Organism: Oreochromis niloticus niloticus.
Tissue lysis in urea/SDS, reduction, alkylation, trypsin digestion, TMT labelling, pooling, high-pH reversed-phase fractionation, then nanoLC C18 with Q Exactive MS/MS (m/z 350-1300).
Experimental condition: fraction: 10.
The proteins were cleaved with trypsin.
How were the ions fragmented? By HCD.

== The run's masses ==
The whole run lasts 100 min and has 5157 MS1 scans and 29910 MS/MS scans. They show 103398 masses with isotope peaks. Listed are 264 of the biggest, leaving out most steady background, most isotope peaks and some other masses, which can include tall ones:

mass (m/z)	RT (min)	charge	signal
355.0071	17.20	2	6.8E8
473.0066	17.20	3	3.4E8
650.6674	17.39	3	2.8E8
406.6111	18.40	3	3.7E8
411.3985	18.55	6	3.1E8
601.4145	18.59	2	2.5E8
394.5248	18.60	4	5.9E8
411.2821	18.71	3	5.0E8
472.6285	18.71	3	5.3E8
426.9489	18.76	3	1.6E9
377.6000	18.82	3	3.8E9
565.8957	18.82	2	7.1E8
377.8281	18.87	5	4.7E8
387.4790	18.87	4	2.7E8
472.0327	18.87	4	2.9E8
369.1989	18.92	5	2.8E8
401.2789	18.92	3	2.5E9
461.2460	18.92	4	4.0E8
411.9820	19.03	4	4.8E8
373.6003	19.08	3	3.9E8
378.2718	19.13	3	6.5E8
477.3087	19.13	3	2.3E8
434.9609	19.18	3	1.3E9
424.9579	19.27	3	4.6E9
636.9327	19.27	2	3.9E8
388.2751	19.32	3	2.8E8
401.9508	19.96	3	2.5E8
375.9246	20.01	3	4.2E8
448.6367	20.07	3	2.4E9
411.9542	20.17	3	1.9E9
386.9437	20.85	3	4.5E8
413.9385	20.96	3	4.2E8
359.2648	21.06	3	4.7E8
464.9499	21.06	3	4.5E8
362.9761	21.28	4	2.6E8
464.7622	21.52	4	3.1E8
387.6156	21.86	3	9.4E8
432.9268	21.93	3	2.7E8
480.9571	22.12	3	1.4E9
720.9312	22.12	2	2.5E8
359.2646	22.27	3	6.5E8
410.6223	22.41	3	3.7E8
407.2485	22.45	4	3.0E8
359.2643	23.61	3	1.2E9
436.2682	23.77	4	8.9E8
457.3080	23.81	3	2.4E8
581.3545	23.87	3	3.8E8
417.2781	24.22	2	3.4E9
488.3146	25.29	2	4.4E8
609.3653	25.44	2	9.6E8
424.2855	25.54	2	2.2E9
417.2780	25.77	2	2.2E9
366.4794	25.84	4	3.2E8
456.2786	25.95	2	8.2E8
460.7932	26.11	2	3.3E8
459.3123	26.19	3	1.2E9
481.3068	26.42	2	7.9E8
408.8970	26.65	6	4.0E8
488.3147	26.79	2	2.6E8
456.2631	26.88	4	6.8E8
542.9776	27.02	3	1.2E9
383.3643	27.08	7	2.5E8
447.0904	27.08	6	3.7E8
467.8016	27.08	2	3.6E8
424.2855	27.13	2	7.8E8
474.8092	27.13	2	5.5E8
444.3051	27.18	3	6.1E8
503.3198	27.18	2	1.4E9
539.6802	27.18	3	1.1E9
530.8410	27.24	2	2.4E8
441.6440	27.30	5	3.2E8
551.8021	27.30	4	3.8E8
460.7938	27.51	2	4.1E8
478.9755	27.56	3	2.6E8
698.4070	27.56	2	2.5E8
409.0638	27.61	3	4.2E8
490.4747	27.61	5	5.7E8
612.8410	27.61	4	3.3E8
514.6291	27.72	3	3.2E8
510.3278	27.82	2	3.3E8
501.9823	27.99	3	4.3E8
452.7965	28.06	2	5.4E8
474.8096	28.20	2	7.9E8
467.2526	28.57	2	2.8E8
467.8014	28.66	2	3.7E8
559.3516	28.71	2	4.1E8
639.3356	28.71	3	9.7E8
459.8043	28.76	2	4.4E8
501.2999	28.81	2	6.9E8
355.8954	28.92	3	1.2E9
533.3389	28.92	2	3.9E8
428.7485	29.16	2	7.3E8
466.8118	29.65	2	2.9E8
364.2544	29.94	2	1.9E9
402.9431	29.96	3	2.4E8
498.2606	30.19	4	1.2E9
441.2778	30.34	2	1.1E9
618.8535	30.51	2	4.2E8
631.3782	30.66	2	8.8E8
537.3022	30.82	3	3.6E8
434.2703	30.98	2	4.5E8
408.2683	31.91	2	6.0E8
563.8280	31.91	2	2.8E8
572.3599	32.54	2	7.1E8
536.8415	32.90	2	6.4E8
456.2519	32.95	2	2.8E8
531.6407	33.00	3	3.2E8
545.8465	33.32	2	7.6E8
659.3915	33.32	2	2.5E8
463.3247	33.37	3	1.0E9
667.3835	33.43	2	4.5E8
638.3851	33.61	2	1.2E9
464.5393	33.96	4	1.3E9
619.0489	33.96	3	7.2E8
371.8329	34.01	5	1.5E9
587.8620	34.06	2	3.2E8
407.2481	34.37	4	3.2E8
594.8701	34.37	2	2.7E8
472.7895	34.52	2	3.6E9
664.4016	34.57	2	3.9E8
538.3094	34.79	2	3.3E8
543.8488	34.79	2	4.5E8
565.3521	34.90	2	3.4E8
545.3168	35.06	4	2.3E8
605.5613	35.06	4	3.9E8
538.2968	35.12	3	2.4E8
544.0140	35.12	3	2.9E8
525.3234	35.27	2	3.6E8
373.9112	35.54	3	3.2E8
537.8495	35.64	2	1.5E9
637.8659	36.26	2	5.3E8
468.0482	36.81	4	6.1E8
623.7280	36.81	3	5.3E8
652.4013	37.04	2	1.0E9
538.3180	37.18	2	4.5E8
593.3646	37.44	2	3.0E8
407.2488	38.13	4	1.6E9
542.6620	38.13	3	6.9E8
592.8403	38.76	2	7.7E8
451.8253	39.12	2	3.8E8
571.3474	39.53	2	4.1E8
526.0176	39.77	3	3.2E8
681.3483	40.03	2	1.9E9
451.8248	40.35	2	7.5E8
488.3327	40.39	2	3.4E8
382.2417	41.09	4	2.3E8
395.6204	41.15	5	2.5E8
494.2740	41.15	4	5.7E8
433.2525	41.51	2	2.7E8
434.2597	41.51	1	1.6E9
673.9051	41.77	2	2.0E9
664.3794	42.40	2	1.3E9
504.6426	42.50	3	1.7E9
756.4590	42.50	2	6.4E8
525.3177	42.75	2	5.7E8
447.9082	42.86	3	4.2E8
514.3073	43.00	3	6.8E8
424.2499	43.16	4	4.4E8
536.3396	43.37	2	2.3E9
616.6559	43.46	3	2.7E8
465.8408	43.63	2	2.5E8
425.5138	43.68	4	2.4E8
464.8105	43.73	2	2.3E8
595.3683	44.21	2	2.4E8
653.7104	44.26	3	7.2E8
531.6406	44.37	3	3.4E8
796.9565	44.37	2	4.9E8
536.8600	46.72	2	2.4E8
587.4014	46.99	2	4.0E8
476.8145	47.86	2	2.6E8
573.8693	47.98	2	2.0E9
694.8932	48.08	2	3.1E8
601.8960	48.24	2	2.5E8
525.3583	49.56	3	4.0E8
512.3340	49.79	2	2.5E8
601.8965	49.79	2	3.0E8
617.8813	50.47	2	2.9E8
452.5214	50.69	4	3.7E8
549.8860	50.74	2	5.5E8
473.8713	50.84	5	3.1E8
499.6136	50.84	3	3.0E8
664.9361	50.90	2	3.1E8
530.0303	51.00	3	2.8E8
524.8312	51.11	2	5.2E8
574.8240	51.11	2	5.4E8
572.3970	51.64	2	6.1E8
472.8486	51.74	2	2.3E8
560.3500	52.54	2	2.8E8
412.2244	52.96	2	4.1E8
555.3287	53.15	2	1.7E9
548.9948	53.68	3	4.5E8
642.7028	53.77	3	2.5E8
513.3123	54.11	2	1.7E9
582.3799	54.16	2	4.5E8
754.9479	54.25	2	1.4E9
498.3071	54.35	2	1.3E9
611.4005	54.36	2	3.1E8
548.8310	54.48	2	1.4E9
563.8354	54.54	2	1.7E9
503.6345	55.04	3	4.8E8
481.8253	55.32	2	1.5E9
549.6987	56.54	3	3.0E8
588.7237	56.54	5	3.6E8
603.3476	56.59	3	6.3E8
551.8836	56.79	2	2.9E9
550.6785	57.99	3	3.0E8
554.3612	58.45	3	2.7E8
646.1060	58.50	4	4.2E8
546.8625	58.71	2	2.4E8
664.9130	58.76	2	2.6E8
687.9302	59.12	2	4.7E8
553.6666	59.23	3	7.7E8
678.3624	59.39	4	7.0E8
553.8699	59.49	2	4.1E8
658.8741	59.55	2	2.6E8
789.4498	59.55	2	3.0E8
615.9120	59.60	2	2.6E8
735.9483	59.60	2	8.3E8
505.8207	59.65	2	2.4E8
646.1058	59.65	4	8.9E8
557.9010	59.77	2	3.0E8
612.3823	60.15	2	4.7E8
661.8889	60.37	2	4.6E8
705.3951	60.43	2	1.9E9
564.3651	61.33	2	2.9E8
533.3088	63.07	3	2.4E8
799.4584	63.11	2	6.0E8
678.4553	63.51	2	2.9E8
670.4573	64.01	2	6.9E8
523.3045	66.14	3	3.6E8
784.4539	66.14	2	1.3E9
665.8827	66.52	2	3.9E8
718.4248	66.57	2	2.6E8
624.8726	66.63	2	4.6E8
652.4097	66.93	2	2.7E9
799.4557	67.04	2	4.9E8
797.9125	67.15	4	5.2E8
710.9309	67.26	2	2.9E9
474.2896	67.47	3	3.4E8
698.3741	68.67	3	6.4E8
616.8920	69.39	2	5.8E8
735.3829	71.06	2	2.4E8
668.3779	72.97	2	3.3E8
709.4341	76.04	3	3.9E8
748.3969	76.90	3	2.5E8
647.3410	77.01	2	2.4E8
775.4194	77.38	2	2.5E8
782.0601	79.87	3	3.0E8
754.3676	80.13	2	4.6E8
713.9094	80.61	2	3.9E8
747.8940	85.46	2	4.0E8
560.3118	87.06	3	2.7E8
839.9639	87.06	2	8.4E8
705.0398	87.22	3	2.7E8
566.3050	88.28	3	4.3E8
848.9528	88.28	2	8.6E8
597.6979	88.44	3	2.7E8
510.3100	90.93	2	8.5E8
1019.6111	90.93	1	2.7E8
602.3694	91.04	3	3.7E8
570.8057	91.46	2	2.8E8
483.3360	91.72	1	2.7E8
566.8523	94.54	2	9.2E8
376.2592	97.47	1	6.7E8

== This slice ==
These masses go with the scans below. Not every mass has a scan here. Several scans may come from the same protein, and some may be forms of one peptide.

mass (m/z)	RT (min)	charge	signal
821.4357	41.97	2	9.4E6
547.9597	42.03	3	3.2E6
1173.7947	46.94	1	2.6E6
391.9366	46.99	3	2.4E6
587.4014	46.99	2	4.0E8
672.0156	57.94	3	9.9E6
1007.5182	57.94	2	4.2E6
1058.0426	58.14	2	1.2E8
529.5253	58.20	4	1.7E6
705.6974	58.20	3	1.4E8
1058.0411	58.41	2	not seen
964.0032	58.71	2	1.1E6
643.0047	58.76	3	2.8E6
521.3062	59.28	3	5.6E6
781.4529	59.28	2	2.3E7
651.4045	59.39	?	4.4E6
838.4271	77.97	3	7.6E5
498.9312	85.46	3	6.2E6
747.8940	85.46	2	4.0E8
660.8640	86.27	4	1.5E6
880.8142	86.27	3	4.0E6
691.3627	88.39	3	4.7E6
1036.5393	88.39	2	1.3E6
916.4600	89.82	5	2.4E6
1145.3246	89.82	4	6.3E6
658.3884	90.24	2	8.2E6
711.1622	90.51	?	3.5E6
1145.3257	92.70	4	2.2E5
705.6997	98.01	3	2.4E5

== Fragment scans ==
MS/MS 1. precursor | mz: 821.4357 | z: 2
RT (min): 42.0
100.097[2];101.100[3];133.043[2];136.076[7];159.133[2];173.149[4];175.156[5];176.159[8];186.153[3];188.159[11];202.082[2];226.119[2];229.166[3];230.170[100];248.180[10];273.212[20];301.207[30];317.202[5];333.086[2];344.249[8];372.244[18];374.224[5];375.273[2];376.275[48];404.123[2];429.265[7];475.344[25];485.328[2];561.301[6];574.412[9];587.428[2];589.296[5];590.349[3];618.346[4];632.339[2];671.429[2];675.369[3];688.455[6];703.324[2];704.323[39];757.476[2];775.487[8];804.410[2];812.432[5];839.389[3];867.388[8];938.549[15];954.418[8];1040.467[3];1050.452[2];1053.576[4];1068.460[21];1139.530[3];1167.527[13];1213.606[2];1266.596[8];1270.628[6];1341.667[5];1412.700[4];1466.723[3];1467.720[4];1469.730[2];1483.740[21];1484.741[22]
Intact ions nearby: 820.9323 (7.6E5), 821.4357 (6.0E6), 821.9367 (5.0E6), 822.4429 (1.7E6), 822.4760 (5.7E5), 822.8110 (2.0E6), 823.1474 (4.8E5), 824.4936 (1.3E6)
Assigned peaks: 133.04 (immonium C(cam)); 136.08 (immonium Y); 202.08 (internal-SN); 230.17 (cleaved tag); 273.21 (a1); 301.21 (b1); 333.09 (internal-GC(+57.02)D); 344.25 (a2); 372.24 (b2); 376.28 (y1); 404.12 (internal-AGC(+57.02)D); 429.27 (b3); 475.34 (y2); 561.30 (a4); 574.41 (y3); 589.30 (b4); 671.43 (y4-NH3); 688.46 (y4); 704.32 (b5); 757.48 (y5-H2O); 775.49 (y5); 812.43 (precursor-H2O²⁺); 839.39 (a6); 867.39 (b6); 938.55 (y6); 954.42 (b7); 1040.47 (a8); 1050.45 (b8-H2O); 1053.58 (y7); 1068.46 (b8); 1139.53 (a9); 1167.53 (b9); 1213.61 (y8); 1266.60 (b10); 1270.63 (y9); 1341.67 (y10)
Proposed peptide: (+229.16)-AAGC(+57.02)DYSNVVK(+229.16)
P(correct): 99%

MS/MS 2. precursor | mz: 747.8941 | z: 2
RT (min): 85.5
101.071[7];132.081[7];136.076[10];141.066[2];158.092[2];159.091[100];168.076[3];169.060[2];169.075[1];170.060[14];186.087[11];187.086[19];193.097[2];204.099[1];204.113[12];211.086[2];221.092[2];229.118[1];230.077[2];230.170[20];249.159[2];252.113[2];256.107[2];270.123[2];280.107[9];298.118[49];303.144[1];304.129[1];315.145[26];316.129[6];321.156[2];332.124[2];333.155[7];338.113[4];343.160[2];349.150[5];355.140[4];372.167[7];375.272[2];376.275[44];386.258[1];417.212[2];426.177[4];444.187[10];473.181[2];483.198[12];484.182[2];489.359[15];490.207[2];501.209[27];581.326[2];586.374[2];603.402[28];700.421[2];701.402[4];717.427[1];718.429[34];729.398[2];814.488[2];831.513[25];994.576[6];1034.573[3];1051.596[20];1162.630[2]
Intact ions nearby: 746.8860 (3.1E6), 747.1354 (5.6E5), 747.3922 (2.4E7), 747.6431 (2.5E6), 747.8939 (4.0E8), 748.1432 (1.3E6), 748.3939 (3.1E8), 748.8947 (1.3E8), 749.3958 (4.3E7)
Assigned peaks: 101.07 (immonium Q); 136.08 (immonium Y); 158.09 (internal-QG-CO); 159.09 (immonium W); 186.09 (internal-QG); 193.10 (internal-GY-CO); 221.09 (internal-GY); 229.12 (internal-ID); 230.08 (internal-DN); 230.17 (cleaved tag); 298.12 (b2-H2O); 315.15 (internal-WQ); 316.13 (b2); 343.16 (internal-IDN); 349.15 (internal-QGY); 372.17 (internal-WQG); 376.28 (y1); 426.18 (b3-H2O); 444.19 (b3); 483.20 (b4-H2O); 484.18 (b4-NH3); 489.36 (y2); 501.21 (b4); 581.33 (y8-H2O²⁺); 586.37 (y3-NH3); 603.40 (y3); 700.42 (y4-H2O); 701.40 (y4-NH3); 718.43 (y4); 814.49 (y5-NH3); 831.51 (y5); 994.58 (y6); 1034.57 (y7-NH3); 1051.60 (y7); 1162.63 (y8-NH3)
Proposed peptide: (+42.01)-SWQGYIDNLK(+229.16)
P(correct): 99%

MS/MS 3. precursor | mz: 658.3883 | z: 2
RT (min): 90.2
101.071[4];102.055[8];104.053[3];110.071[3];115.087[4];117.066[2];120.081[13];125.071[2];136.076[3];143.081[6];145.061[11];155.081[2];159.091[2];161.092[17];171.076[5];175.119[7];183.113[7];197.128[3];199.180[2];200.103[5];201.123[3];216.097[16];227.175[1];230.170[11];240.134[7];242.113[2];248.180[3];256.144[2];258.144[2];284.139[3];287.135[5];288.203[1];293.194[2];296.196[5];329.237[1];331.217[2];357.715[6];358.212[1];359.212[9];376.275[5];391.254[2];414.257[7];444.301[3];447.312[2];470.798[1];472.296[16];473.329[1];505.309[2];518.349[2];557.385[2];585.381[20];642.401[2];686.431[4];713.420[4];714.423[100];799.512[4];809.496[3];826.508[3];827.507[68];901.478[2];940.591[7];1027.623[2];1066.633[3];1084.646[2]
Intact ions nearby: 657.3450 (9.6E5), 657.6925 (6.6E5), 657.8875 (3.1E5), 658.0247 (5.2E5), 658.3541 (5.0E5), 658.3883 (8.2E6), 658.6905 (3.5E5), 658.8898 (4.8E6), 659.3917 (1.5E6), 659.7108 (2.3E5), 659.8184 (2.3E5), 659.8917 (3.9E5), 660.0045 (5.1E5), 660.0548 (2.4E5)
Assigned peaks: 102.06 (immonium E); 117.07 (internal-SG-CO); 143.08 (y2-H2O); 145.06 (internal-SG); 161.09 (y2); 183.11 (internal-IS-H2O); 199.18 (internal-LI-CO); 200.10 (internal-GAA); 201.12 (internal-IS); 216.10 (internal-SGA); 227.18 (internal-LI); 230.17 (cleaved tag); 240.13 (internal-ISG-H2O); 258.14 (internal-ISG); 287.14 (internal-SGAA); 331.22 (a1); 359.21 (b1); 444.30 (a2); 472.30 (b2); 557.39 (a3); 585.38 (b3); 686.43 (a4); 714.42 (b4); 799.51 (a5); 809.50 (b5-H2O); 827.51 (b5); 940.59 (b6); 1027.62 (b7); 1066.63 (b8-H2O); 1084.65 (b8)
Proposed peptide: (+229.16)-ELIEIISGAAA
P(correct): 99%

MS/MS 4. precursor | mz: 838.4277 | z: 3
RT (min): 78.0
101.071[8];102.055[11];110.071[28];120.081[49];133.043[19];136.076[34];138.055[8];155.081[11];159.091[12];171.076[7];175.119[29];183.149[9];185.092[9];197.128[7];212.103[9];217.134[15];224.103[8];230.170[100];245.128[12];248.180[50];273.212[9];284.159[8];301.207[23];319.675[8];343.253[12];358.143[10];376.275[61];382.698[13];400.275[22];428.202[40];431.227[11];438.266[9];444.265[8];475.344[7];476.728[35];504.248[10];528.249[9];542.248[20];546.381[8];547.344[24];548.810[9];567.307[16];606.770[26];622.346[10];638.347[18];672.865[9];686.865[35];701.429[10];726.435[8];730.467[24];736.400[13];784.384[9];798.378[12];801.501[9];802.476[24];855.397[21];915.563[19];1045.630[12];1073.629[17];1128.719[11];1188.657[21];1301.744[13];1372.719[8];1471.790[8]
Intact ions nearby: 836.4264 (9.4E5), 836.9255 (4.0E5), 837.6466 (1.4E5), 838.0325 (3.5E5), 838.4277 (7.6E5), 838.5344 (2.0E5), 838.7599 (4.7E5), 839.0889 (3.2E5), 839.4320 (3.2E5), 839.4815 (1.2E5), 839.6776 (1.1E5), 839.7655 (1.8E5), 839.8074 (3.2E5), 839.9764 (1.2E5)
Assigned peaks: 101.07 (immonium Q); 102.06 (immonium E); 110.07 (immonium H); 133.04 (immonium C(cam)); 175.12 (y1); 230.17 (cleaved tag); 273.21 (a1); 284.16 (b3²⁺); 301.21 (b1); 319.68 (b4²⁺); 358.14 (internal-PME); 428.20 (b6²⁺); 438.27 (b2); 476.73 (b7²⁺); 542.25 (b8²⁺); 567.31 (b3); 606.77 (b9²⁺); 638.35 (b4); 701.43 (y6); 798.38 (b5); 802.48 (y7); 855.40 (b6); 915.56 (y8); 1073.63 (y10); 1188.66 (y11); 1301.74 (y12)
Proposed peptide: (+229.16)-AHEAC(+57.02)GPMEIDSALTAIQTLR
P(correct): 99%

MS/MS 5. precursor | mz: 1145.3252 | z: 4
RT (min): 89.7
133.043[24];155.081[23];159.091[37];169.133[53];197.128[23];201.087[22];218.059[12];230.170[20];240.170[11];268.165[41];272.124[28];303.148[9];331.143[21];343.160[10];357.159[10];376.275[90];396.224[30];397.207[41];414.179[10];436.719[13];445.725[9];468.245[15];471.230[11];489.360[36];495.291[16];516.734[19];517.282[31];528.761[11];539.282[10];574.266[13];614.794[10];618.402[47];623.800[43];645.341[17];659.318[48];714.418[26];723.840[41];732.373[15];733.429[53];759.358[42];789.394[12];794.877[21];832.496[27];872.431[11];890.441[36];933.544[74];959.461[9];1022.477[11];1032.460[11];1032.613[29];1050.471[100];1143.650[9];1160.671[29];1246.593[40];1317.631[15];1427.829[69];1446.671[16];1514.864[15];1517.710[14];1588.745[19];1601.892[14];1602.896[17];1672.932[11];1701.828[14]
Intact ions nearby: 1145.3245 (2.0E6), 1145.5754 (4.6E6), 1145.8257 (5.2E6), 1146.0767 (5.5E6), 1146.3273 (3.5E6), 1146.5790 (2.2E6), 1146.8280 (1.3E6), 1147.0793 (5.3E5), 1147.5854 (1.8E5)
Assigned peaks: 133.04 (immonium C(cam)); 155.08 (internal-PG); 159.09 (immonium W); 169.13 (internal-PV-CO); 197.13 (internal-PV); 201.09 (internal-AE); 218.06 (internal-C(+57.02)G); 230.17 (cleaved tag); 268.17 (internal-PVA); 272.12 (internal-AEA); 331.14 (internal-IC(+57.02)G); 343.16 (internal-AEAA); 357.16 (internal-C(+57.02)PV); 376.28 (y1); 396.22 (internal-PGIQ); 397.21 (internal-PVAE); 468.25 (internal-PVAEA); 489.36 (y2); 495.29 (internal-PGIQV); 517.28 (b3); 539.28 (internal-PVAEAA); 618.40 (y3); 645.34 (b4); 714.42 (y11²⁺); 732.37 (b5); 733.43 (y4); 789.39 (b6); 832.50 (y5); 872.43 (b7-H2O); 890.44 (b7); 933.54 (y6); 1022.48 (a8); 1032.46 (b8-H2O); 1032.61 (y7); 1050.47 (b8); 1143.65 (y8-NH3); 1160.67 (y8); 1246.59 (b10); 1317.63 (b11); 1427.83 (y11); 1446.67 (b12); 1514.86 (y12); 1517.71 (b13); 1588.75 (b14); 1601.89 (y13); 1602.90 (y13 M+1); 1672.93 (y14); 1701.83 (b15)
Proposed peptide: (+229.16)-TADQSGTC(+57.02)PVAEAAIC(+57.02)GITSGQESVWASSPGIQVTVDEIK(+229.16)
P(correct): 99%

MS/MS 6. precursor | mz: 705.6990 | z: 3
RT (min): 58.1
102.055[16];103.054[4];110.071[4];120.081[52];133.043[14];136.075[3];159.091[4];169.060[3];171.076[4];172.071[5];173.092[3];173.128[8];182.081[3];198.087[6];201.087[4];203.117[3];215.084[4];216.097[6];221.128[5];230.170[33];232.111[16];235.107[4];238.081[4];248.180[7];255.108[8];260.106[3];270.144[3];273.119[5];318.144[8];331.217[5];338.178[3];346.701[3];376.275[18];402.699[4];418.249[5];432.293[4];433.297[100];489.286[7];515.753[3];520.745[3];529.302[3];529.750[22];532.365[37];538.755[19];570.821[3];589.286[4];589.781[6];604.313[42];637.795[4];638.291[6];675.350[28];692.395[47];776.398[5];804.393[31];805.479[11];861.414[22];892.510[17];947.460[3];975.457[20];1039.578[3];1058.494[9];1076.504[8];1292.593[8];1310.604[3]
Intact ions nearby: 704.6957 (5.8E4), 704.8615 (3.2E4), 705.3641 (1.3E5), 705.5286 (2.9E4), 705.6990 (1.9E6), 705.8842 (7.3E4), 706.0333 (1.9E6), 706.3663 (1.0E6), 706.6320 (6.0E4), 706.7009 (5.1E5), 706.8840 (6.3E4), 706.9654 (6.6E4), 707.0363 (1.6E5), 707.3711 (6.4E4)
Assigned peaks: 102.06 (immonium E); 120.08 (immonium F); 133.04 (immonium C(cam)); 172.07 (internal-GN); 173.09 (internal-AE-CO); 198.09 (internal-NT-H2O); 201.09 (internal-AE); 216.10 (internal-NT); 230.17 (cleaved tag); 232.11 (internal-C(+57.02)V-CO); 235.11 (internal-FS); 255.11 (internal-GNT-H2O); 260.11 (internal-C(+57.02)V); 273.12 (internal-GNT); 331.22 (b1); 346.70 (y4²⁺); 376.28 (y1); 418.25 (b2); 433.30 (y2); 489.29 (b3); 532.37 (y3); 570.82 (y8²⁺); 604.31 (b4); 675.35 (b5); 692.40 (y4); 776.40 (a6); 804.39 (b6); 805.48 (y5); 861.41 (b7); 892.51 (y6); 947.46 (a8); 975.46 (b8); 1039.58 (y7); 1058.49 (b9-H2O); 1076.50 (b9); 1292.59 (b11-H2O); 1310.60 (b11)
Proposed peptide: (+229.16)-TSADAEGNTFSIC(+57.02)VGK(+229.16)
P(correct): 99%

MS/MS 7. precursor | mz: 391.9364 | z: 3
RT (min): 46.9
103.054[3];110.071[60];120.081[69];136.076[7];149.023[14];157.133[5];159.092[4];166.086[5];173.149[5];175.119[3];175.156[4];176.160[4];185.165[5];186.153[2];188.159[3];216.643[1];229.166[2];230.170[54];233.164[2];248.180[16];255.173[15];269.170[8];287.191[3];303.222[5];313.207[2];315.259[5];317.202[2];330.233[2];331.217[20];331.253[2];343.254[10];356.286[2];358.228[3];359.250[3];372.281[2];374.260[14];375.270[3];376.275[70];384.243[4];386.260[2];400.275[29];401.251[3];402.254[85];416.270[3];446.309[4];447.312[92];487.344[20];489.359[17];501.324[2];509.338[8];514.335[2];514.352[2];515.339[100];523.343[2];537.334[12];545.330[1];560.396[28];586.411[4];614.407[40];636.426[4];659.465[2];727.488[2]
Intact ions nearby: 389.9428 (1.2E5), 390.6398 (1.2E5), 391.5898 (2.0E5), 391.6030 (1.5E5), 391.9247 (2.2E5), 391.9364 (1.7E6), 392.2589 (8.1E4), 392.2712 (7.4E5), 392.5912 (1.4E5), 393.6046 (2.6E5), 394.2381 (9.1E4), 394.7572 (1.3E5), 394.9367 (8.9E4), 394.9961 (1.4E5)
Assigned peaks: 230.17 (cleaved tag); 303.22 (a1); 330.23 (y4²⁺); 331.22 (b1); 359.25 (y1-NH3); 374.26 (a2); 376.28 (y1); 384.24 (b2-H2O); 386.26 (precursor-NH3³⁺); 402.25 (b2); 447.31 (y2); 487.34 (a3); 515.34 (b3); 560.40 (y3); 586.41 (a4); 614.41 (b4); 659.47 (y4); 727.49 (b5)
Proposed peptide: (+229.16)-TAIVIAK(+229.16)
P(correct): 98%

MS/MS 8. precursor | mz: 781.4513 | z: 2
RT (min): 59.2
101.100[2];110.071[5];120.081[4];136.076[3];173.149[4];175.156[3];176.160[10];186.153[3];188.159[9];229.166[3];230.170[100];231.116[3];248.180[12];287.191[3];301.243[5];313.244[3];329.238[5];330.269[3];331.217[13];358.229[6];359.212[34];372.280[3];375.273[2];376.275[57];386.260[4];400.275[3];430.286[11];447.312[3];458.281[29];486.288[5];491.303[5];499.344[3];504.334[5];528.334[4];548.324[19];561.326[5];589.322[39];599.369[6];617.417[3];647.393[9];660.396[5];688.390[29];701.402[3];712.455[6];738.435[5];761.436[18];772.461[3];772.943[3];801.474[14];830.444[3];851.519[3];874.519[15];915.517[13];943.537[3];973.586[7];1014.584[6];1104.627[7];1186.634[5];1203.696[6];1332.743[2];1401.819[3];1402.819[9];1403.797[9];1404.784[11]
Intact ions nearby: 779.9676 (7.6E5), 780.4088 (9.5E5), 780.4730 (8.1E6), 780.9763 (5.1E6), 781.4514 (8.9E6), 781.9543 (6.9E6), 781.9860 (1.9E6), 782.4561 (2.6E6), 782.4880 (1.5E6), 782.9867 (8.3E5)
Assigned peaks: 230.17 (cleaved tag); 231.12 (internal-VM); 331.22 (a1); 359.21 (b1); 376.28 (y1); 430.29 (a2); 458.28 (b2); 491.30 (y2); 548.32 (y3); 561.33 (a3); 589.32 (b3); 647.39 (y4); 660.40 (a4); 688.39 (b4); 761.44 (y5); 772.94 (precursor-NH3²⁺); 801.47 (b5); 874.52 (y6); 915.52 (b6); 973.59 (y7); 1014.58 (b7); 1104.63 (y8); 1186.63 (b9); 1203.70 (y9)
Proposed peptide: (+229.16)-EVMVINVGDK(+229.16)
P(correct): 99%

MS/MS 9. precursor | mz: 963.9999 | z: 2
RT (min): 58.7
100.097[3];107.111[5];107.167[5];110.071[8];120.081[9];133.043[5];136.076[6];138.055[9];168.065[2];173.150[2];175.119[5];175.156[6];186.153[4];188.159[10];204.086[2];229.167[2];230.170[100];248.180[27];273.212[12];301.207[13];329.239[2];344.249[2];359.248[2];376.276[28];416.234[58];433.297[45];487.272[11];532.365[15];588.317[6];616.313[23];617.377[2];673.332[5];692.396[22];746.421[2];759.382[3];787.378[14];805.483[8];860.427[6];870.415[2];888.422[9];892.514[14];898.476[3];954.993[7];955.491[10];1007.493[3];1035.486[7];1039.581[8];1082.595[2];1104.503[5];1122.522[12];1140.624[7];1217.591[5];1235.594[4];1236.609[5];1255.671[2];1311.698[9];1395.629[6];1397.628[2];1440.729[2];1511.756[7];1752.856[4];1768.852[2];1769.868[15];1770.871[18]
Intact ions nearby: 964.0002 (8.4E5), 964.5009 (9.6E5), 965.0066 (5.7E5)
Against scan 6, the neutral mass is about 188.09 Da lighter. Shared peaks include scan 6's y1, y2, y3, y4, y5, y6 and y7. Moved by the same mass: scan 6's b4 to 416.23 (b2 here), b5 to 487.27 (b3 here), b6 to 616.31 (b4 here), b7 to 673.33 (b5 here), b8 to 787.38 (b6 here).
Assigned peaks: 120.08 (immonium F); 133.04 (immonium C(cam)); 230.17 (cleaved tag); 273.21 (a1); 301.21 (b1); 359.25 (y1-NH3); 376.28 (y1); 416.23 (b2); 433.30 (y2); 487.27 (b3); 532.37 (y3); 588.32 (a4); 616.31 (b4); 673.33 (b5); 692.40 (y4); 759.38 (a6); 787.38 (b6); 805.48 (y5); 860.43 (a7); 870.42 (b7-H2O); 888.42 (b7); 892.51 (y6); 954.99 (precursor-H2O²⁺); 955.49 (precursor-NH3²⁺); 1007.49 (a8); 1035.49 (b8); 1039.58 (y7); 1104.50 (b9-H2O); 1122.52 (b9); 1140.62 (y8); 1217.59 (b10-H2O); 1235.59 (b10); 1311.70 (y10); 1395.63 (b11); 1440.73 (y11); 1511.76 (y12)
Proposed peptide: (+229.16)-ADAEGNTFSIC(+57.02)VGK(+229.16)
P(correct): 99%

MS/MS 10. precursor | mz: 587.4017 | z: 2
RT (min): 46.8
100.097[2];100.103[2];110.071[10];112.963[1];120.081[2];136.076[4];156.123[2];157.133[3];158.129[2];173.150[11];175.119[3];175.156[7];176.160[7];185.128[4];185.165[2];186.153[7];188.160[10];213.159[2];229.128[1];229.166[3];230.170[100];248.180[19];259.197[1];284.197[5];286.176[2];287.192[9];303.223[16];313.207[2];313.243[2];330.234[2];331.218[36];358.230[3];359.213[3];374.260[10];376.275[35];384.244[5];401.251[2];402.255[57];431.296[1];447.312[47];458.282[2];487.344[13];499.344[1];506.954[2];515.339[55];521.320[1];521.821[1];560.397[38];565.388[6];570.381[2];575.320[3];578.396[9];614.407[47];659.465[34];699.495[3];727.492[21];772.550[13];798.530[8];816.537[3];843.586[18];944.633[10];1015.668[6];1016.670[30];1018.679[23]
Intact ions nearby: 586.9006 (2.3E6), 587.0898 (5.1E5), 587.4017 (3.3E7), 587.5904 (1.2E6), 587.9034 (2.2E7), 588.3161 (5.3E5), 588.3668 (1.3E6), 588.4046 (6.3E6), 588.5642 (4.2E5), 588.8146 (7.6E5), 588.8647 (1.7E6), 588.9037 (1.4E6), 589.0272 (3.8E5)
The same neutral mass as scan 7, at another charge and at about the same time. Recurring here: that scan's b3, b4, b5, y1, y2, y3, y4 and y4²⁺.
Assigned peaks: 157.13 (internal-AI-CO); 185.13 (internal-AI); 185.17 (internal-IV-CO); 213.16 (internal-IV); 230.17 (cleaved tag); 284.20 (internal-AIV); 303.22 (a1); 330.23 (y4²⁺); 331.22 (b1); 374.26 (a2); 376.28 (y1); 384.24 (b2-H2O); 402.26 (b2); 447.31 (y2); 487.34 (a3); 515.34 (b3); 560.40 (y3); 578.40 (precursor-H2O²⁺); 614.41 (b4); 659.47 (y4); 699.50 (a5); 727.49 (b5); 772.55 (y5); 798.53 (b6); 843.59 (y6)
Proposed peptide: (+229.16)-TAIVIAK(+229.16)
P(correct): 99%

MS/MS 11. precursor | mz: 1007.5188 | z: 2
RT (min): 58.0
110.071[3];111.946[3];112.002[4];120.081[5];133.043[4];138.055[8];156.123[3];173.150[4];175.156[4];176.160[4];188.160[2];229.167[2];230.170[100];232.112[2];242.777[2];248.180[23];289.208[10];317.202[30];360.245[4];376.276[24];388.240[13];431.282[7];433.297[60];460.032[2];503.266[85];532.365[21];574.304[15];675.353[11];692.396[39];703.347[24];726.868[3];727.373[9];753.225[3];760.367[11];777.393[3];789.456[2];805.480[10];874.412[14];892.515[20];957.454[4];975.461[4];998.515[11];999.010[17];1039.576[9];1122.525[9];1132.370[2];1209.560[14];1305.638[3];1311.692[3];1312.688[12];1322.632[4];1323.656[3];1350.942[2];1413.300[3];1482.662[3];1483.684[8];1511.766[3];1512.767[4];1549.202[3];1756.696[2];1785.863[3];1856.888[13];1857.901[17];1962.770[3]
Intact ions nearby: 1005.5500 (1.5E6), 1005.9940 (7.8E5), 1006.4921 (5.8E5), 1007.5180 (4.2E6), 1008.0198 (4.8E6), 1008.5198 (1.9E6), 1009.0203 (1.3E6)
Against scan 9, this peptide measures about 87.04 Da heavier. The peaks in common include scan 9's y2, y3, y4, y5, y6, y7, y10 and y12. Shifted by that mass: that scan's b1 to 388.24 (b2 here), b2 to 503.27 (b3 here), b3 to 574.30 (b4 here), b4 to 703.35 (b5 here), b5 to 760.37 (b6 here).
Assigned peaks: 120.08 (immonium F); 133.04 (immonium C(cam)); 230.17 (cleaved tag); 289.21 (a1); 317.20 (b1); 360.25 (a2); 376.28 (y1); 388.24 (b2); 433.30 (y2); 503.27 (b3); 532.37 (y3); 574.30 (b4); 675.35 (a5); 692.40 (y4); 703.35 (b5); 760.37 (b6); 805.48 (y5); 874.41 (b7); 892.52 (y6); 957.45 (b8-H2O); 975.46 (b8); 998.52 (precursor-H2O²⁺); 999.01 (precursor-NH3²⁺); 1039.58 (y7); 1122.53 (b9); 1209.56 (b10); 1311.69 (y10); 1322.63 (b11); 1482.66 (b12); 1511.77 (y12); 1512.77 (y12 M+1)
Proposed peptide: (+229.16)-SADAEGNTFSIC(+57.02)VGK(+229.16)
P(correct): 99%

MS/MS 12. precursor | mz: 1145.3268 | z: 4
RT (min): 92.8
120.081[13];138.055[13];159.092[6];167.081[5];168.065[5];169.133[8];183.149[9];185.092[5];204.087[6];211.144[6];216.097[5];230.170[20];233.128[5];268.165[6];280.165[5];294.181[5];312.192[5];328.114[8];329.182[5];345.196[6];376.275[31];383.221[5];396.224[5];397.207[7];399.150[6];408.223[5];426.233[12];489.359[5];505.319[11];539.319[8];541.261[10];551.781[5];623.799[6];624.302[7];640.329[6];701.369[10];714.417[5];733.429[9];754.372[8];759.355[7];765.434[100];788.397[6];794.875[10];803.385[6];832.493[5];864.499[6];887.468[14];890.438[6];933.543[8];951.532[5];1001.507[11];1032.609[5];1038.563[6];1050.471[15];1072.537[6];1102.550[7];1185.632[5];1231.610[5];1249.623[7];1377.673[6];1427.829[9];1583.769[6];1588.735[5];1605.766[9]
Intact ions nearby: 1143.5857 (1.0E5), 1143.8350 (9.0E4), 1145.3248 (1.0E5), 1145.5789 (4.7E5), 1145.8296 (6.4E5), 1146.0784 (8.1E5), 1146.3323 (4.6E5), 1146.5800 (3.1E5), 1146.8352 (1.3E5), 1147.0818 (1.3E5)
The same precursor as scan 5, but 3 min later. Shared peaks include that scan's y1, y2, y4, y5, y6, y7, y11 and y11²⁺.
Assigned peaks: 159.09 (immonium W); 230.17 (cleaved tag); 376.28 (y1); 489.36 (y2); 714.42 (y11²⁺); 733.43 (y4); 832.49 (y5); 890.44 (b7); 933.54 (y6); 1032.61 (y7); 1050.47 (b8); 1427.83 (y11); 1588.74 (b14)
Proposed peptide: (+229.16)-TADQSGTC(+57.02)PVAEAAIC(+57.02)GITSGQESVWASSPGIQVTVDEIK(+229.16)
P(correct): 90%

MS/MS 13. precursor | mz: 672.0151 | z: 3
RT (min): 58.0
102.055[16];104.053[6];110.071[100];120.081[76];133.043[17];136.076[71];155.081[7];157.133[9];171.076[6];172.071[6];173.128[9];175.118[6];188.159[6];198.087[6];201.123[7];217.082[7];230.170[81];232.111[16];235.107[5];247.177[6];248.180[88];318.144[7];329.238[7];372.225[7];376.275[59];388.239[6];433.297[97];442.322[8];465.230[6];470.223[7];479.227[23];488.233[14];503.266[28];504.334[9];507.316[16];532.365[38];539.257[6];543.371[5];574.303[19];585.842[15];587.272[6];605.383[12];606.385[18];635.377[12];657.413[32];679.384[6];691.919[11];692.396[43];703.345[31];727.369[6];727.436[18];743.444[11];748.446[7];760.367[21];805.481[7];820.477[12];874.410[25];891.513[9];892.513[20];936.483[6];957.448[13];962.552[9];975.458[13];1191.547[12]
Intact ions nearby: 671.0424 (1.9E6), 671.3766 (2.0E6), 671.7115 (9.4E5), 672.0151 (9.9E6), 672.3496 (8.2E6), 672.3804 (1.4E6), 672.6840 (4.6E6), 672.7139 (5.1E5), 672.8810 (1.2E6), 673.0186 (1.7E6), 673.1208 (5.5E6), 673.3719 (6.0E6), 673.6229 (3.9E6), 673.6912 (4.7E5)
Same neutral mass as scan 11, in a different charge state and at about the same time. Shared peaks include scan 11's b7, b8, y1, y2, y3, y4, y5 and y6.
Assigned peaks: 102.06 (immonium E); 120.08 (immonium F); 133.04 (immonium C(cam)); 230.17 (cleaved tag); 376.28 (y1); 388.24 (b2); 433.30 (y2); 503.27 (b3); 532.37 (y3); 574.30 (b4); 692.40 (y4); 703.35 (b5); 760.37 (b6); 805.48 (y5); 874.41 (b7); 892.51 (y6); 957.45 (b8-H2O); 975.46 (b8); 1191.55 (b10-H2O)
Proposed peptide: (+229.16)-SADAEGNTFSIC(+57.02)VGK(+229.16)
P(correct): 99%

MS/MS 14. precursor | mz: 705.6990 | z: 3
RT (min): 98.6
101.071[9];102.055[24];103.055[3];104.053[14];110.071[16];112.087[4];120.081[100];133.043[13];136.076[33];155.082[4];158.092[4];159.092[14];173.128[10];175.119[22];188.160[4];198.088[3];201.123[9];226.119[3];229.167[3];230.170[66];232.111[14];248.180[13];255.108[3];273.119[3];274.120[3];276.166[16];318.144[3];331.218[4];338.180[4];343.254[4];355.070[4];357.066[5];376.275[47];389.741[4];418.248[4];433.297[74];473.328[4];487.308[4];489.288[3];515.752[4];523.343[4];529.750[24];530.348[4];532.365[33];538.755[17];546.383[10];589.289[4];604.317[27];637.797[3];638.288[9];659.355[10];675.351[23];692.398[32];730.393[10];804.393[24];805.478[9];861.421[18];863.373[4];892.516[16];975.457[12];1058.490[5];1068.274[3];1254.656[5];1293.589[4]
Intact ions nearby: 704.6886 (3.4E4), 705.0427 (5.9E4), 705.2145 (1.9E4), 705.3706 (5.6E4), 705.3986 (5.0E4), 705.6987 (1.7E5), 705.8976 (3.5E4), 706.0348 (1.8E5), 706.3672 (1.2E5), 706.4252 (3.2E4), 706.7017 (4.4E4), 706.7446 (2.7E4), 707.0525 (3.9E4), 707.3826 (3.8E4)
Same precursor as scan 6, but 41 min later. Recurring here: scan 6's b7, b8, y1, y2, y3, y4, y5 and y6.
Assigned peaks: 102.06 (immonium E); 120.08 (immonium F); 133.04 (immonium C(cam)); 173.13 (internal-SI-CO); 201.12 (internal-SI); 230.17 (cleaved tag); 255.11 (internal-GNT-H2O); 273.12 (internal-GNT); 274.12 (internal-IC(+57.02)); 331.22 (b1); 376.28 (y1); 418.25 (b2); 433.30 (y2); 489.29 (b3); 532.37 (y3); 604.32 (b4); 675.35 (b5); 692.40 (y4); 804.39 (b6); 805.48 (y5); 861.42 (b7); 892.52 (y6); 975.46 (b8); 1058.49 (b9-H2O); 1254.66 (y9); 1293.59 (b11-NH3)
Proposed peptide: (+229.16)-TSADAEGNTFSIC(+57.02)VGK(+229.16)
P(correct): 99%

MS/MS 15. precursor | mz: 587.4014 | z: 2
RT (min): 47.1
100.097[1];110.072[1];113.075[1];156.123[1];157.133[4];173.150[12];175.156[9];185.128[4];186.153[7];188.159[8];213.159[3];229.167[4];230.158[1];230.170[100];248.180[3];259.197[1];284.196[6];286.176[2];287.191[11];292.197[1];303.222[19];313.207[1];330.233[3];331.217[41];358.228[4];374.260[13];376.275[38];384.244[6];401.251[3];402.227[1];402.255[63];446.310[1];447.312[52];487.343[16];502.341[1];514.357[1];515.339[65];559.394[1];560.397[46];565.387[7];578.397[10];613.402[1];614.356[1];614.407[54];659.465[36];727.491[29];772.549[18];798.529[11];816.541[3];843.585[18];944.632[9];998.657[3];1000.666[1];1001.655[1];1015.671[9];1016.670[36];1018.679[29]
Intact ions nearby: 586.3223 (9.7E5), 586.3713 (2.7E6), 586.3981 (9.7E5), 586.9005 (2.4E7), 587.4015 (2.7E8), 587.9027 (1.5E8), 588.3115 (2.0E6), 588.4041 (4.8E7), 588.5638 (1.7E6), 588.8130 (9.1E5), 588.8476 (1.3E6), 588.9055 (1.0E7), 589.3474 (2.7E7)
Same precursor as scan 10 and at about the same time. The peaks in common include scan 10's b6, y1, y2, y3, y4, y4²⁺, y5 and y6.
Assigned peaks: 157.13 (internal-AI-CO); 185.13 (internal-AI); 213.16 (internal-IV); 230.17 (cleaved tag); 284.20 (internal-AIV); 303.22 (a1); 330.23 (y4²⁺); 331.22 (b1); 374.26 (a2); 376.28 (y1); 384.24 (b2-H2O); 402.26 (b2); 447.31 (y2); 487.34 (a3); 515.34 (b3); 560.40 (y3); 578.40 (precursor-H2O²⁺); 614.41 (b4); 659.47 (y4); 727.49 (b5); 772.55 (y5); 798.53 (b6); 843.59 (y6)
Proposed peptide: (+229.16)-TAIVIAK(+229.16)
P(correct): 99%

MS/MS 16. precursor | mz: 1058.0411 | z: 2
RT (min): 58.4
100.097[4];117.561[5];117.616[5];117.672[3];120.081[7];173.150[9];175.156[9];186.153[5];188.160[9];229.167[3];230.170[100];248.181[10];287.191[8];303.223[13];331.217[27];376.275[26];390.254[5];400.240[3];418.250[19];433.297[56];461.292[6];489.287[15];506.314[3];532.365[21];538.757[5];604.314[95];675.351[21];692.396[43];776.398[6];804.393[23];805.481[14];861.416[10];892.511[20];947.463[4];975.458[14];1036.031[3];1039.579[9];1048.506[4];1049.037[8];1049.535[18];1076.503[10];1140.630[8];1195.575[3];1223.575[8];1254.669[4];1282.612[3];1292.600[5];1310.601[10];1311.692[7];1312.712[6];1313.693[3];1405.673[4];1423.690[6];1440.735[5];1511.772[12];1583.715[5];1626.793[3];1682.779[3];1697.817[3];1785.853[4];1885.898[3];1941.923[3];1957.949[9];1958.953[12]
The same neutral mass as scan 6, in a different charge state and at about the same time. Shared peaks include scan 6's b11, y1, y2, y3, y4, y5, y6 and y7.
Assigned peaks: 120.08 (immonium F); 230.17 (cleaved tag); 303.22 (a1); 331.22 (b1); 376.28 (y1); 390.25 (a2); 400.24 (b2-H2O); 418.25 (b2); 433.30 (y2); 461.29 (a3); 489.29 (b3); 532.37 (y3); 604.31 (b4); 675.35 (b5); 692.40 (y4); 776.40 (a6); 804.39 (b6); 805.48 (y5); 861.42 (b7); 892.51 (y6); 947.46 (a8); 975.46 (b8); 1039.58 (y7); 1048.51 (a9); 1049.04 (precursor-H2O²⁺); 1049.54 (precursor-NH3²⁺); 1076.50 (b9); 1140.63 (y8); 1195.58 (a10); 1223.58 (b10); 1254.67 (y9); 1282.61 (a11); 1292.60 (b11-H2O); 1310.60 (b11); 1311.69 (y10); 1405.67 (b12-H2O); 1423.69 (b12); 1440.74 (y11); 1511.77 (y12); 1583.72 (b13); 1626.79 (y13); 1682.78 (b14)
Proposed peptide: (+229.16)-TSADAEGNTFSIC(+57.02)VGK(+229.16)
P(correct): 99%

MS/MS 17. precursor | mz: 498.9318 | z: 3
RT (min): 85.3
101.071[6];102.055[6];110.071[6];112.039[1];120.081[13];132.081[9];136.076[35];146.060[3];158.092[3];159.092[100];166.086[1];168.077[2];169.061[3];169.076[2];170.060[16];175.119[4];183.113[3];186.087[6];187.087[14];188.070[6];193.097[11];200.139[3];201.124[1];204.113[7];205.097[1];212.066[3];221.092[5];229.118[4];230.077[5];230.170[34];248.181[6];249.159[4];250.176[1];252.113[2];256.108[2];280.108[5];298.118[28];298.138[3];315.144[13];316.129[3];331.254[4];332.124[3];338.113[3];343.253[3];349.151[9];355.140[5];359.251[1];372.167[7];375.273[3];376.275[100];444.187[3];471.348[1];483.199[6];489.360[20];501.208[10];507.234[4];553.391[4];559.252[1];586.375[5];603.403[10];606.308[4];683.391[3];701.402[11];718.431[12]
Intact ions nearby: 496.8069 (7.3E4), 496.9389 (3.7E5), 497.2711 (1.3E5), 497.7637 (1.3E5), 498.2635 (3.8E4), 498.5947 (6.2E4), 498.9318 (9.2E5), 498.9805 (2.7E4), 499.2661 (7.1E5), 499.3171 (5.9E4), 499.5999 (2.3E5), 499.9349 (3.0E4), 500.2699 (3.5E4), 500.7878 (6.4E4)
Same neutral mass as scan 2, in a different charge state and at about the same time. The peaks in common include that scan's b2, b3, b4, y1, y2, y3 and y4.
Assigned peaks: 101.07 (immonium Q); 102.06 (a1); 136.08 (immonium Y); 158.09 (internal-QG-CO); 159.09 (immonium W); 186.09 (internal-QG); 193.10 (internal-GY-CO); 201.12 (internal-ID-CO); 221.09 (internal-GY); 229.12 (internal-ID); 230.08 (internal-DN); 230.17 (cleaved tag); 298.12 (b2-H2O); 315.14 (internal-WQ); 316.13 (b2); 349.15 (internal-QGY); 359.25 (y1-NH3); 372.17 (internal-WQG); 376.28 (y1); 444.19 (b3); 471.35 (y2-H2O); 483.20 (b4-H2O); 489.36 (y2); 501.21 (b4); 586.38 (y3-NH3); 603.40 (y3); 701.40 (y4-NH3); 718.43 (y4)
Proposed peptide: (+42.01)-SWQGYIDNLK(+229.16)
P(correct): 99%

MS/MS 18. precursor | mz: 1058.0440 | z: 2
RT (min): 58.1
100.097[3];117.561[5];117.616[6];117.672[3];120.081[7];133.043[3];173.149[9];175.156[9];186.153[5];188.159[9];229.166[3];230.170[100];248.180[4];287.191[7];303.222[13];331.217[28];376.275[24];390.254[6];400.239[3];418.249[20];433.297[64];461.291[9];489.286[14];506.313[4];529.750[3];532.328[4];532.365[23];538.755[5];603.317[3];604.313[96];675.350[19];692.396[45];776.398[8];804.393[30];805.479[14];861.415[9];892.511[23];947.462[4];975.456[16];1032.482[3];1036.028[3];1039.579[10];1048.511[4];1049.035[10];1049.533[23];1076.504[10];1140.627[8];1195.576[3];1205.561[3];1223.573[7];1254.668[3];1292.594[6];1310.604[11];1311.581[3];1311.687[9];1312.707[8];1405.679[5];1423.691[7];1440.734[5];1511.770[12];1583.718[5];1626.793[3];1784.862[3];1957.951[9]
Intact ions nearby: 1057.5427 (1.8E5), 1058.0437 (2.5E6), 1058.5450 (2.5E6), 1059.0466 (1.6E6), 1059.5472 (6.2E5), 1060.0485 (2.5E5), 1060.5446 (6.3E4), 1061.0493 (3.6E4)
Same neutral mass as scan 6, at another charge and at about the same time. Shared peaks include scan 6's b11, y1, y2, y3, y4, y5, y6 and y7.
Assigned peaks: 120.08 (immonium F); 133.04 (immonium C(cam)); 230.17 (cleaved tag); 303.22 (a1); 331.22 (b1); 376.28 (y1); 390.25 (a2); 400.24 (b2-H2O); 418.25 (b2); 433.30 (y2); 461.29 (a3); 489.29 (b3); 532.37 (y3); 604.31 (b4); 675.35 (b5); 692.40 (y4); 776.40 (a6); 804.39 (b6); 805.48 (y5); 861.42 (b7); 892.51 (y6); 947.46 (a8); 975.46 (b8); 1039.58 (y7); 1048.51 (a9); 1049.04 (precursor-H2O²⁺); 1049.53 (precursor-NH3²⁺); 1076.50 (b9); 1140.63 (y8); 1195.58 (a10); 1205.56 (b10-H2O); 1223.57 (b10); 1254.67 (y9); 1292.59 (b11-H2O); 1310.60 (b11); 1311.69 (y10); 1405.68 (b12-H2O); 1423.69 (b12); 1440.73 (y11); 1511.77 (y12); 1583.72 (b13); 1626.79 (y13); 1784.86 (y15)
Proposed peptide: (+229.16)-TSADAEGNTFSIC(+57.02)VGK(+229.16)
P(correct): 99%

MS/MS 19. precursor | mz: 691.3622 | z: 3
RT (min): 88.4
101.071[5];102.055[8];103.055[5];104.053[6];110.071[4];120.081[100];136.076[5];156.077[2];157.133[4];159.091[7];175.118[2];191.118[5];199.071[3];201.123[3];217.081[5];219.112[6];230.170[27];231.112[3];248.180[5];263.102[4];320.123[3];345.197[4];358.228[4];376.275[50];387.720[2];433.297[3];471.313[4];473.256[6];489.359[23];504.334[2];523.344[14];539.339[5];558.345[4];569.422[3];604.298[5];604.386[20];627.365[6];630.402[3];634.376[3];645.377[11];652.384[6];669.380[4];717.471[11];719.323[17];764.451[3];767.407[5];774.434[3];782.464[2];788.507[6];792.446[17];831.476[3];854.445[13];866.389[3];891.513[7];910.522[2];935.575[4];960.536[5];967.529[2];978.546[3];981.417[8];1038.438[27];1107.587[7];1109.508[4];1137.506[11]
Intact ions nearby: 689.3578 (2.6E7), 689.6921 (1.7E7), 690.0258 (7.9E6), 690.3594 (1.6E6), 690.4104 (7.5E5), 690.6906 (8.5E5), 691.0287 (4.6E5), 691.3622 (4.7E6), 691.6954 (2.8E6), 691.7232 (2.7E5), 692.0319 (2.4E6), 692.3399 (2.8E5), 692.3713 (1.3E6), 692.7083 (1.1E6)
Assigned peaks: 101.07 (immonium Q); 104.05 (immonium M); 120.08 (immonium F); 191.12 (internal-FA-CO); 219.11 (internal-FA); 230.17 (cleaved tag); 263.10 (internal-DF); 320.12 (internal-FDG); 345.20 (b1); 376.28 (y1); 473.26 (b2); 489.36 (y2); 604.30 (b3); 604.39 (y3); 717.47 (y4); 719.32 (b4); 788.51 (y5); 866.39 (b5); 935.58 (y6); 981.42 (b6); 1038.44 (b7); 1109.51 (a8); 1137.51 (b8)
Proposed peptide: (+229.16)-DQMDFDGVFALDLK(+229.16)
P(correct): 99%

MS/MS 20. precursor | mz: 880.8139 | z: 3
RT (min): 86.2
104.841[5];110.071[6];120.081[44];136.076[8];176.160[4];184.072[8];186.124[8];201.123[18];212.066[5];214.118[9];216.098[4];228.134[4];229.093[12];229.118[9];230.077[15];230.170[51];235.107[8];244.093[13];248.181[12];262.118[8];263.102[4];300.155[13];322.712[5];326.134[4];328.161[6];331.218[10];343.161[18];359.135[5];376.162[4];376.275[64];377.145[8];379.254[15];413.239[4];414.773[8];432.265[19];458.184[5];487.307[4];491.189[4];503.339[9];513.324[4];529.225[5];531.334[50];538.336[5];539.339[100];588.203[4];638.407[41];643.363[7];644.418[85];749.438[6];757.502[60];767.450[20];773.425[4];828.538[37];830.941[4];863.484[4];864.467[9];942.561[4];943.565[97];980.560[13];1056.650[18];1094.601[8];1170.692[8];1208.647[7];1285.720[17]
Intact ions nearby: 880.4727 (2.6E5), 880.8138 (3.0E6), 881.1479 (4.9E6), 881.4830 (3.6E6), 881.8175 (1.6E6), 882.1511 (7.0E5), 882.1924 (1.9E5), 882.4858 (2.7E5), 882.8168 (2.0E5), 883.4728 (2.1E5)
Assigned peaks: 120.08 (immonium F); 136.08 (immonium Y); 186.12 (internal-NV-CO); 201.12 (internal-TV); 214.12 (internal-NV); 216.10 (internal-NE-CO); 228.13 (internal-IN); 229.09 (internal-NN); 229.12 (internal-DI); 230.08 (internal-ND); 230.17 (cleaved tag); 235.11 (internal-DF-CO); 244.09 (internal-NE); 262.12 (internal-FN); 263.10 (internal-DF); 300.16 (internal-LAD); 328.16 (internal-NNV); 331.22 (b1); 343.16 (internal-DIN); 376.16 (internal-FNN); 376.28 (y1); 377.15 (internal-NDF); 413.24 (internal-LLAD); 432.27 (b2); 491.19 (internal-NDFN); 503.34 (a3); 513.32 (b3-H2O); 531.33 (b3); 539.34 (y2); 638.41 (y3); 644.42 (b4); 749.44 (y4-H2O); 757.50 (b5); 767.45 (y4); 828.54 (b6); 863.48 (y5-H2O); 864.47 (y5-NH3); 943.57 (b7); 980.56 (y6); 1056.65 (b8); 1094.60 (y7); 1170.69 (b9); 1208.65 (y8); 1285.72 (b10)
Proposed peptide: (+229.16)-TTVLLADINDFNNVNEVYK(+229.16)
P(correct): 99%

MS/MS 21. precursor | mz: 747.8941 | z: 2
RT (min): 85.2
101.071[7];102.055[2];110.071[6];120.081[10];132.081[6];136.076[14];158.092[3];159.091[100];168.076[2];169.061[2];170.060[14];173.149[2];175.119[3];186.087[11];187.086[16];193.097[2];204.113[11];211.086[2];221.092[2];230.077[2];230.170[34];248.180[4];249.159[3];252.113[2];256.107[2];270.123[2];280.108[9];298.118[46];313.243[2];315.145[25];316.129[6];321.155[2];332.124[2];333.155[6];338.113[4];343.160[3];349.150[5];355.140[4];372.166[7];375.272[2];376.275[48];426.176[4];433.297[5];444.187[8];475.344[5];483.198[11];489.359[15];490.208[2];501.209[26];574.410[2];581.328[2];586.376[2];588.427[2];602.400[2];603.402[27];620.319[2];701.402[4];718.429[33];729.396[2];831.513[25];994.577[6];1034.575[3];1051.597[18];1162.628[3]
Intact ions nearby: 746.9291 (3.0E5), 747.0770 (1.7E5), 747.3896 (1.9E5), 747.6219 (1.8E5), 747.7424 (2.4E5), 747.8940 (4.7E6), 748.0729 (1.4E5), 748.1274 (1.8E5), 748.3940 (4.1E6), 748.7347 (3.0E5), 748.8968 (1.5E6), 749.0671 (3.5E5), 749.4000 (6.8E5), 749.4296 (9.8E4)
Same precursor as scan 2 and at about the same time. Recurring here: scan 2's b4, y1, y2, y3, y4, y5, y6 and y7.
Assigned peaks: 101.07 (immonium Q); 102.06 (a1); 136.08 (immonium Y); 158.09 (internal-QG-CO); 159.09 (immonium W); 186.09 (internal-QG); 193.10 (internal-GY-CO); 221.09 (internal-GY); 230.08 (internal-DN); 230.17 (cleaved tag); 298.12 (b2-H2O); 315.15 (internal-WQ); 316.13 (b2); 343.16 (internal-IDN); 349.15 (internal-QGY); 372.17 (internal-WQG); 376.28 (y1); 426.18 (b3-H2O); 444.19 (b3); 483.20 (b4-H2O); 489.36 (y2); 501.21 (b4); 581.33 (y8-H2O²⁺); 586.38 (y3-NH3); 603.40 (y3); 701.40 (y4-NH3); 718.43 (y4); 831.51 (y5); 994.58 (y6); 1034.58 (y7-NH3); 1051.60 (y7); 1162.63 (y8-NH3)
Proposed peptide: (+42.01)-SWQGYIDNLK(+229.16)
P(correct): 99%

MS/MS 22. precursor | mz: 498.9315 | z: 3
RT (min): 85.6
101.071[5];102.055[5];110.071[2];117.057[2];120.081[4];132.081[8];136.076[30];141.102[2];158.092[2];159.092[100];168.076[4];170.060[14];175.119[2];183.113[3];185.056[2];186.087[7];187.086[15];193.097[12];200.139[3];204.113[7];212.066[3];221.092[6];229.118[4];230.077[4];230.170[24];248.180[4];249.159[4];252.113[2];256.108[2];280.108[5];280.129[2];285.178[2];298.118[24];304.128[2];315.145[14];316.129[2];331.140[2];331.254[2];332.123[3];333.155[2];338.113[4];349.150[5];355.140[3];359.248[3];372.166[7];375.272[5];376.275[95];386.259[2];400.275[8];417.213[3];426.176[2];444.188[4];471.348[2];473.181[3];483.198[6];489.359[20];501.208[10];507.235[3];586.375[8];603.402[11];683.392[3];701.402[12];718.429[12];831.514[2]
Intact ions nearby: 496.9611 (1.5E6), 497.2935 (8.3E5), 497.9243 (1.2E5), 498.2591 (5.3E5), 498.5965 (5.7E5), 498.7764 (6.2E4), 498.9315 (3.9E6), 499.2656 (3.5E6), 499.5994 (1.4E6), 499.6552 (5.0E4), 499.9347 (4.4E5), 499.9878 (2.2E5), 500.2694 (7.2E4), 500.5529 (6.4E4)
The same precursor as scan 17 and at about the same time. Recurring here: that scan's b2, b3, b4, y1, y2, y3 and y4.
Assigned peaks: 101.07 (immonium Q); 102.06 (a1); 136.08 (immonium Y); 158.09 (internal-QG-CO); 159.09 (immonium W); 186.09 (internal-QG); 193.10 (internal-GY-CO); 221.09 (internal-GY); 229.12 (internal-ID); 230.08 (internal-DN); 230.17 (cleaved tag); 298.12 (b2-H2O); 315.15 (internal-WQ); 316.13 (b2); 349.15 (internal-QGY); 359.25 (y1-NH3); 372.17 (internal-WQG); 376.28 (y1); 426.18 (b3-H2O); 444.19 (b3); 471.35 (y2-H2O); 483.20 (b4-H2O); 489.36 (y2); 501.21 (b4); 586.38 (y3-NH3); 603.40 (y3); 701.40 (y4-NH3); 718.43 (y4); 831.51 (y5)
Proposed peptide: (+42.01)-SWQGYIDNLK(+229.16)
P(correct): 99%

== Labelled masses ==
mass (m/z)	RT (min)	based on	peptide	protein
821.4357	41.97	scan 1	(+229.16)-AAGC(+57.02)DYSNVVK(+229.16)	RIDA
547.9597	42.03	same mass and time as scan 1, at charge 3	(+229.16)-AAGC(+57.02)DYSNVVK(+229.16)	RIDA
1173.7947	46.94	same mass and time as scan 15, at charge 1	(+229.16)-TAIVIAK(+229.16)	pfn1
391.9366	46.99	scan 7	(+229.16)-TAIVIAK(+229.16)	pfn1
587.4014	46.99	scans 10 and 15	(+229.16)-TAIVIAK(+229.16)	pfn1
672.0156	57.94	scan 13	(+229.16)-SADAEGNTFSIC(+57.02)VGK(+229.16)	pfn1
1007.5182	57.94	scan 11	(+229.16)-SADAEGNTFSIC(+57.02)VGK(+229.16)	pfn1
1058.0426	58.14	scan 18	(+229.16)-TSADAEGNTFSIC(+57.02)VGK(+229.16)	pfn1
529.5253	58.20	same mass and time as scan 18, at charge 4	(+229.16)-TSADAEGNTFSIC(+57.02)VGK(+229.16)	pfn1
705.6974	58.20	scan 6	(+229.16)-TSADAEGNTFSIC(+57.02)VGK(+229.16)	pfn1
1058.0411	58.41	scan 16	(+229.16)-TSADAEGNTFSIC(+57.02)VGK(+229.16)	pfn1
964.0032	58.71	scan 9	(+229.16)-ADAEGNTFSIC(+57.02)VGK(+229.16)	pfn1
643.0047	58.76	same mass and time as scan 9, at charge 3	(+229.16)-ADAEGNTFSIC(+57.02)VGK(+229.16)	pfn1
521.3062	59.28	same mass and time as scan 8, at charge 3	(+229.16)-EVMVINVGDK(+229.16)	ATP5F1C
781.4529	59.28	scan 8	(+229.16)-EVMVINVGDK(+229.16)	ATP5F1C
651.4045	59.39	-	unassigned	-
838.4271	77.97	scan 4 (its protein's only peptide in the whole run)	(+229.16)-AHEAC(+57.02)GPMEIDSALTAIQTLR	TLN2 (rests on one peptide)
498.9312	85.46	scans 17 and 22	(+42.01)-SWQGYIDNLK(+229.16)	pfn1
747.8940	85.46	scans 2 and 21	(+42.01)-SWQGYIDNLK(+229.16)	pfn1
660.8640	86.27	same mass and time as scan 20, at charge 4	(+229.16)-TTVLLADINDFNNVNEVYK(+229.16)	RIDA
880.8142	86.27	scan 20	(+229.16)-TTVLLADINDFNNVNEVYK(+229.16)	RIDA
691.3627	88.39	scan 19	(+229.16)-DQMDFDGVFALDLK(+229.16)	pfn1
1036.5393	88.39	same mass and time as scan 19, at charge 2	(+229.16)-DQMDFDGVFALDLK(+229.16)	pfn1
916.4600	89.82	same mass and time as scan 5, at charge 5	(+229.16)-TADQSGTC(+57.02)PVAEAAIC(+57.02)GITSGQESVWASSPGIQVTVDEIK(+229.16)	pfn1
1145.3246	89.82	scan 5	(+229.16)-TADQSGTC(+57.02)PVAEAAIC(+57.02)GITSGQESVWASSPGIQVTVDEIK(+229.16)	pfn1
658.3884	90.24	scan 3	(+229.16)-ELIEIISGAAA	ATP5F1C
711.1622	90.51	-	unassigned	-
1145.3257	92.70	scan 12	(+229.16)-TADQSGTC(+57.02)PVAEAAIC(+57.02)GITSGQESVWASSPGIQVTVDEIK(+229.16)	pfn1
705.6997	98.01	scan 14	(+229.16)-TSADAEGNTFSIC(+57.02)VGK(+229.16)	pfn1

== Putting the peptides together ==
- Scans 1 and 20: 2 peptides of 2-iminobutanoate/2-iminopropanoate deaminase (RIDA, A0A669F645). These scans cover residues 68-97 of its 135 residues.
- Scans 2, 5, 6, 7, 9, 10, 11, 12, 13, 14, 15, 16, 17, 18, 19, 21 and 22: 7 peptides of Profilin (pfn1, A0A669DI28). These scans cover residues 2-51, 78-107 and 110-116 of its 142 residues.
- Scans 3 and 8: 2 peptides of ATP synthase subunit gamma (ATP5F1C, A0A669DM46). These scans cover residues 123-132 and 282-292 of its 294 residues.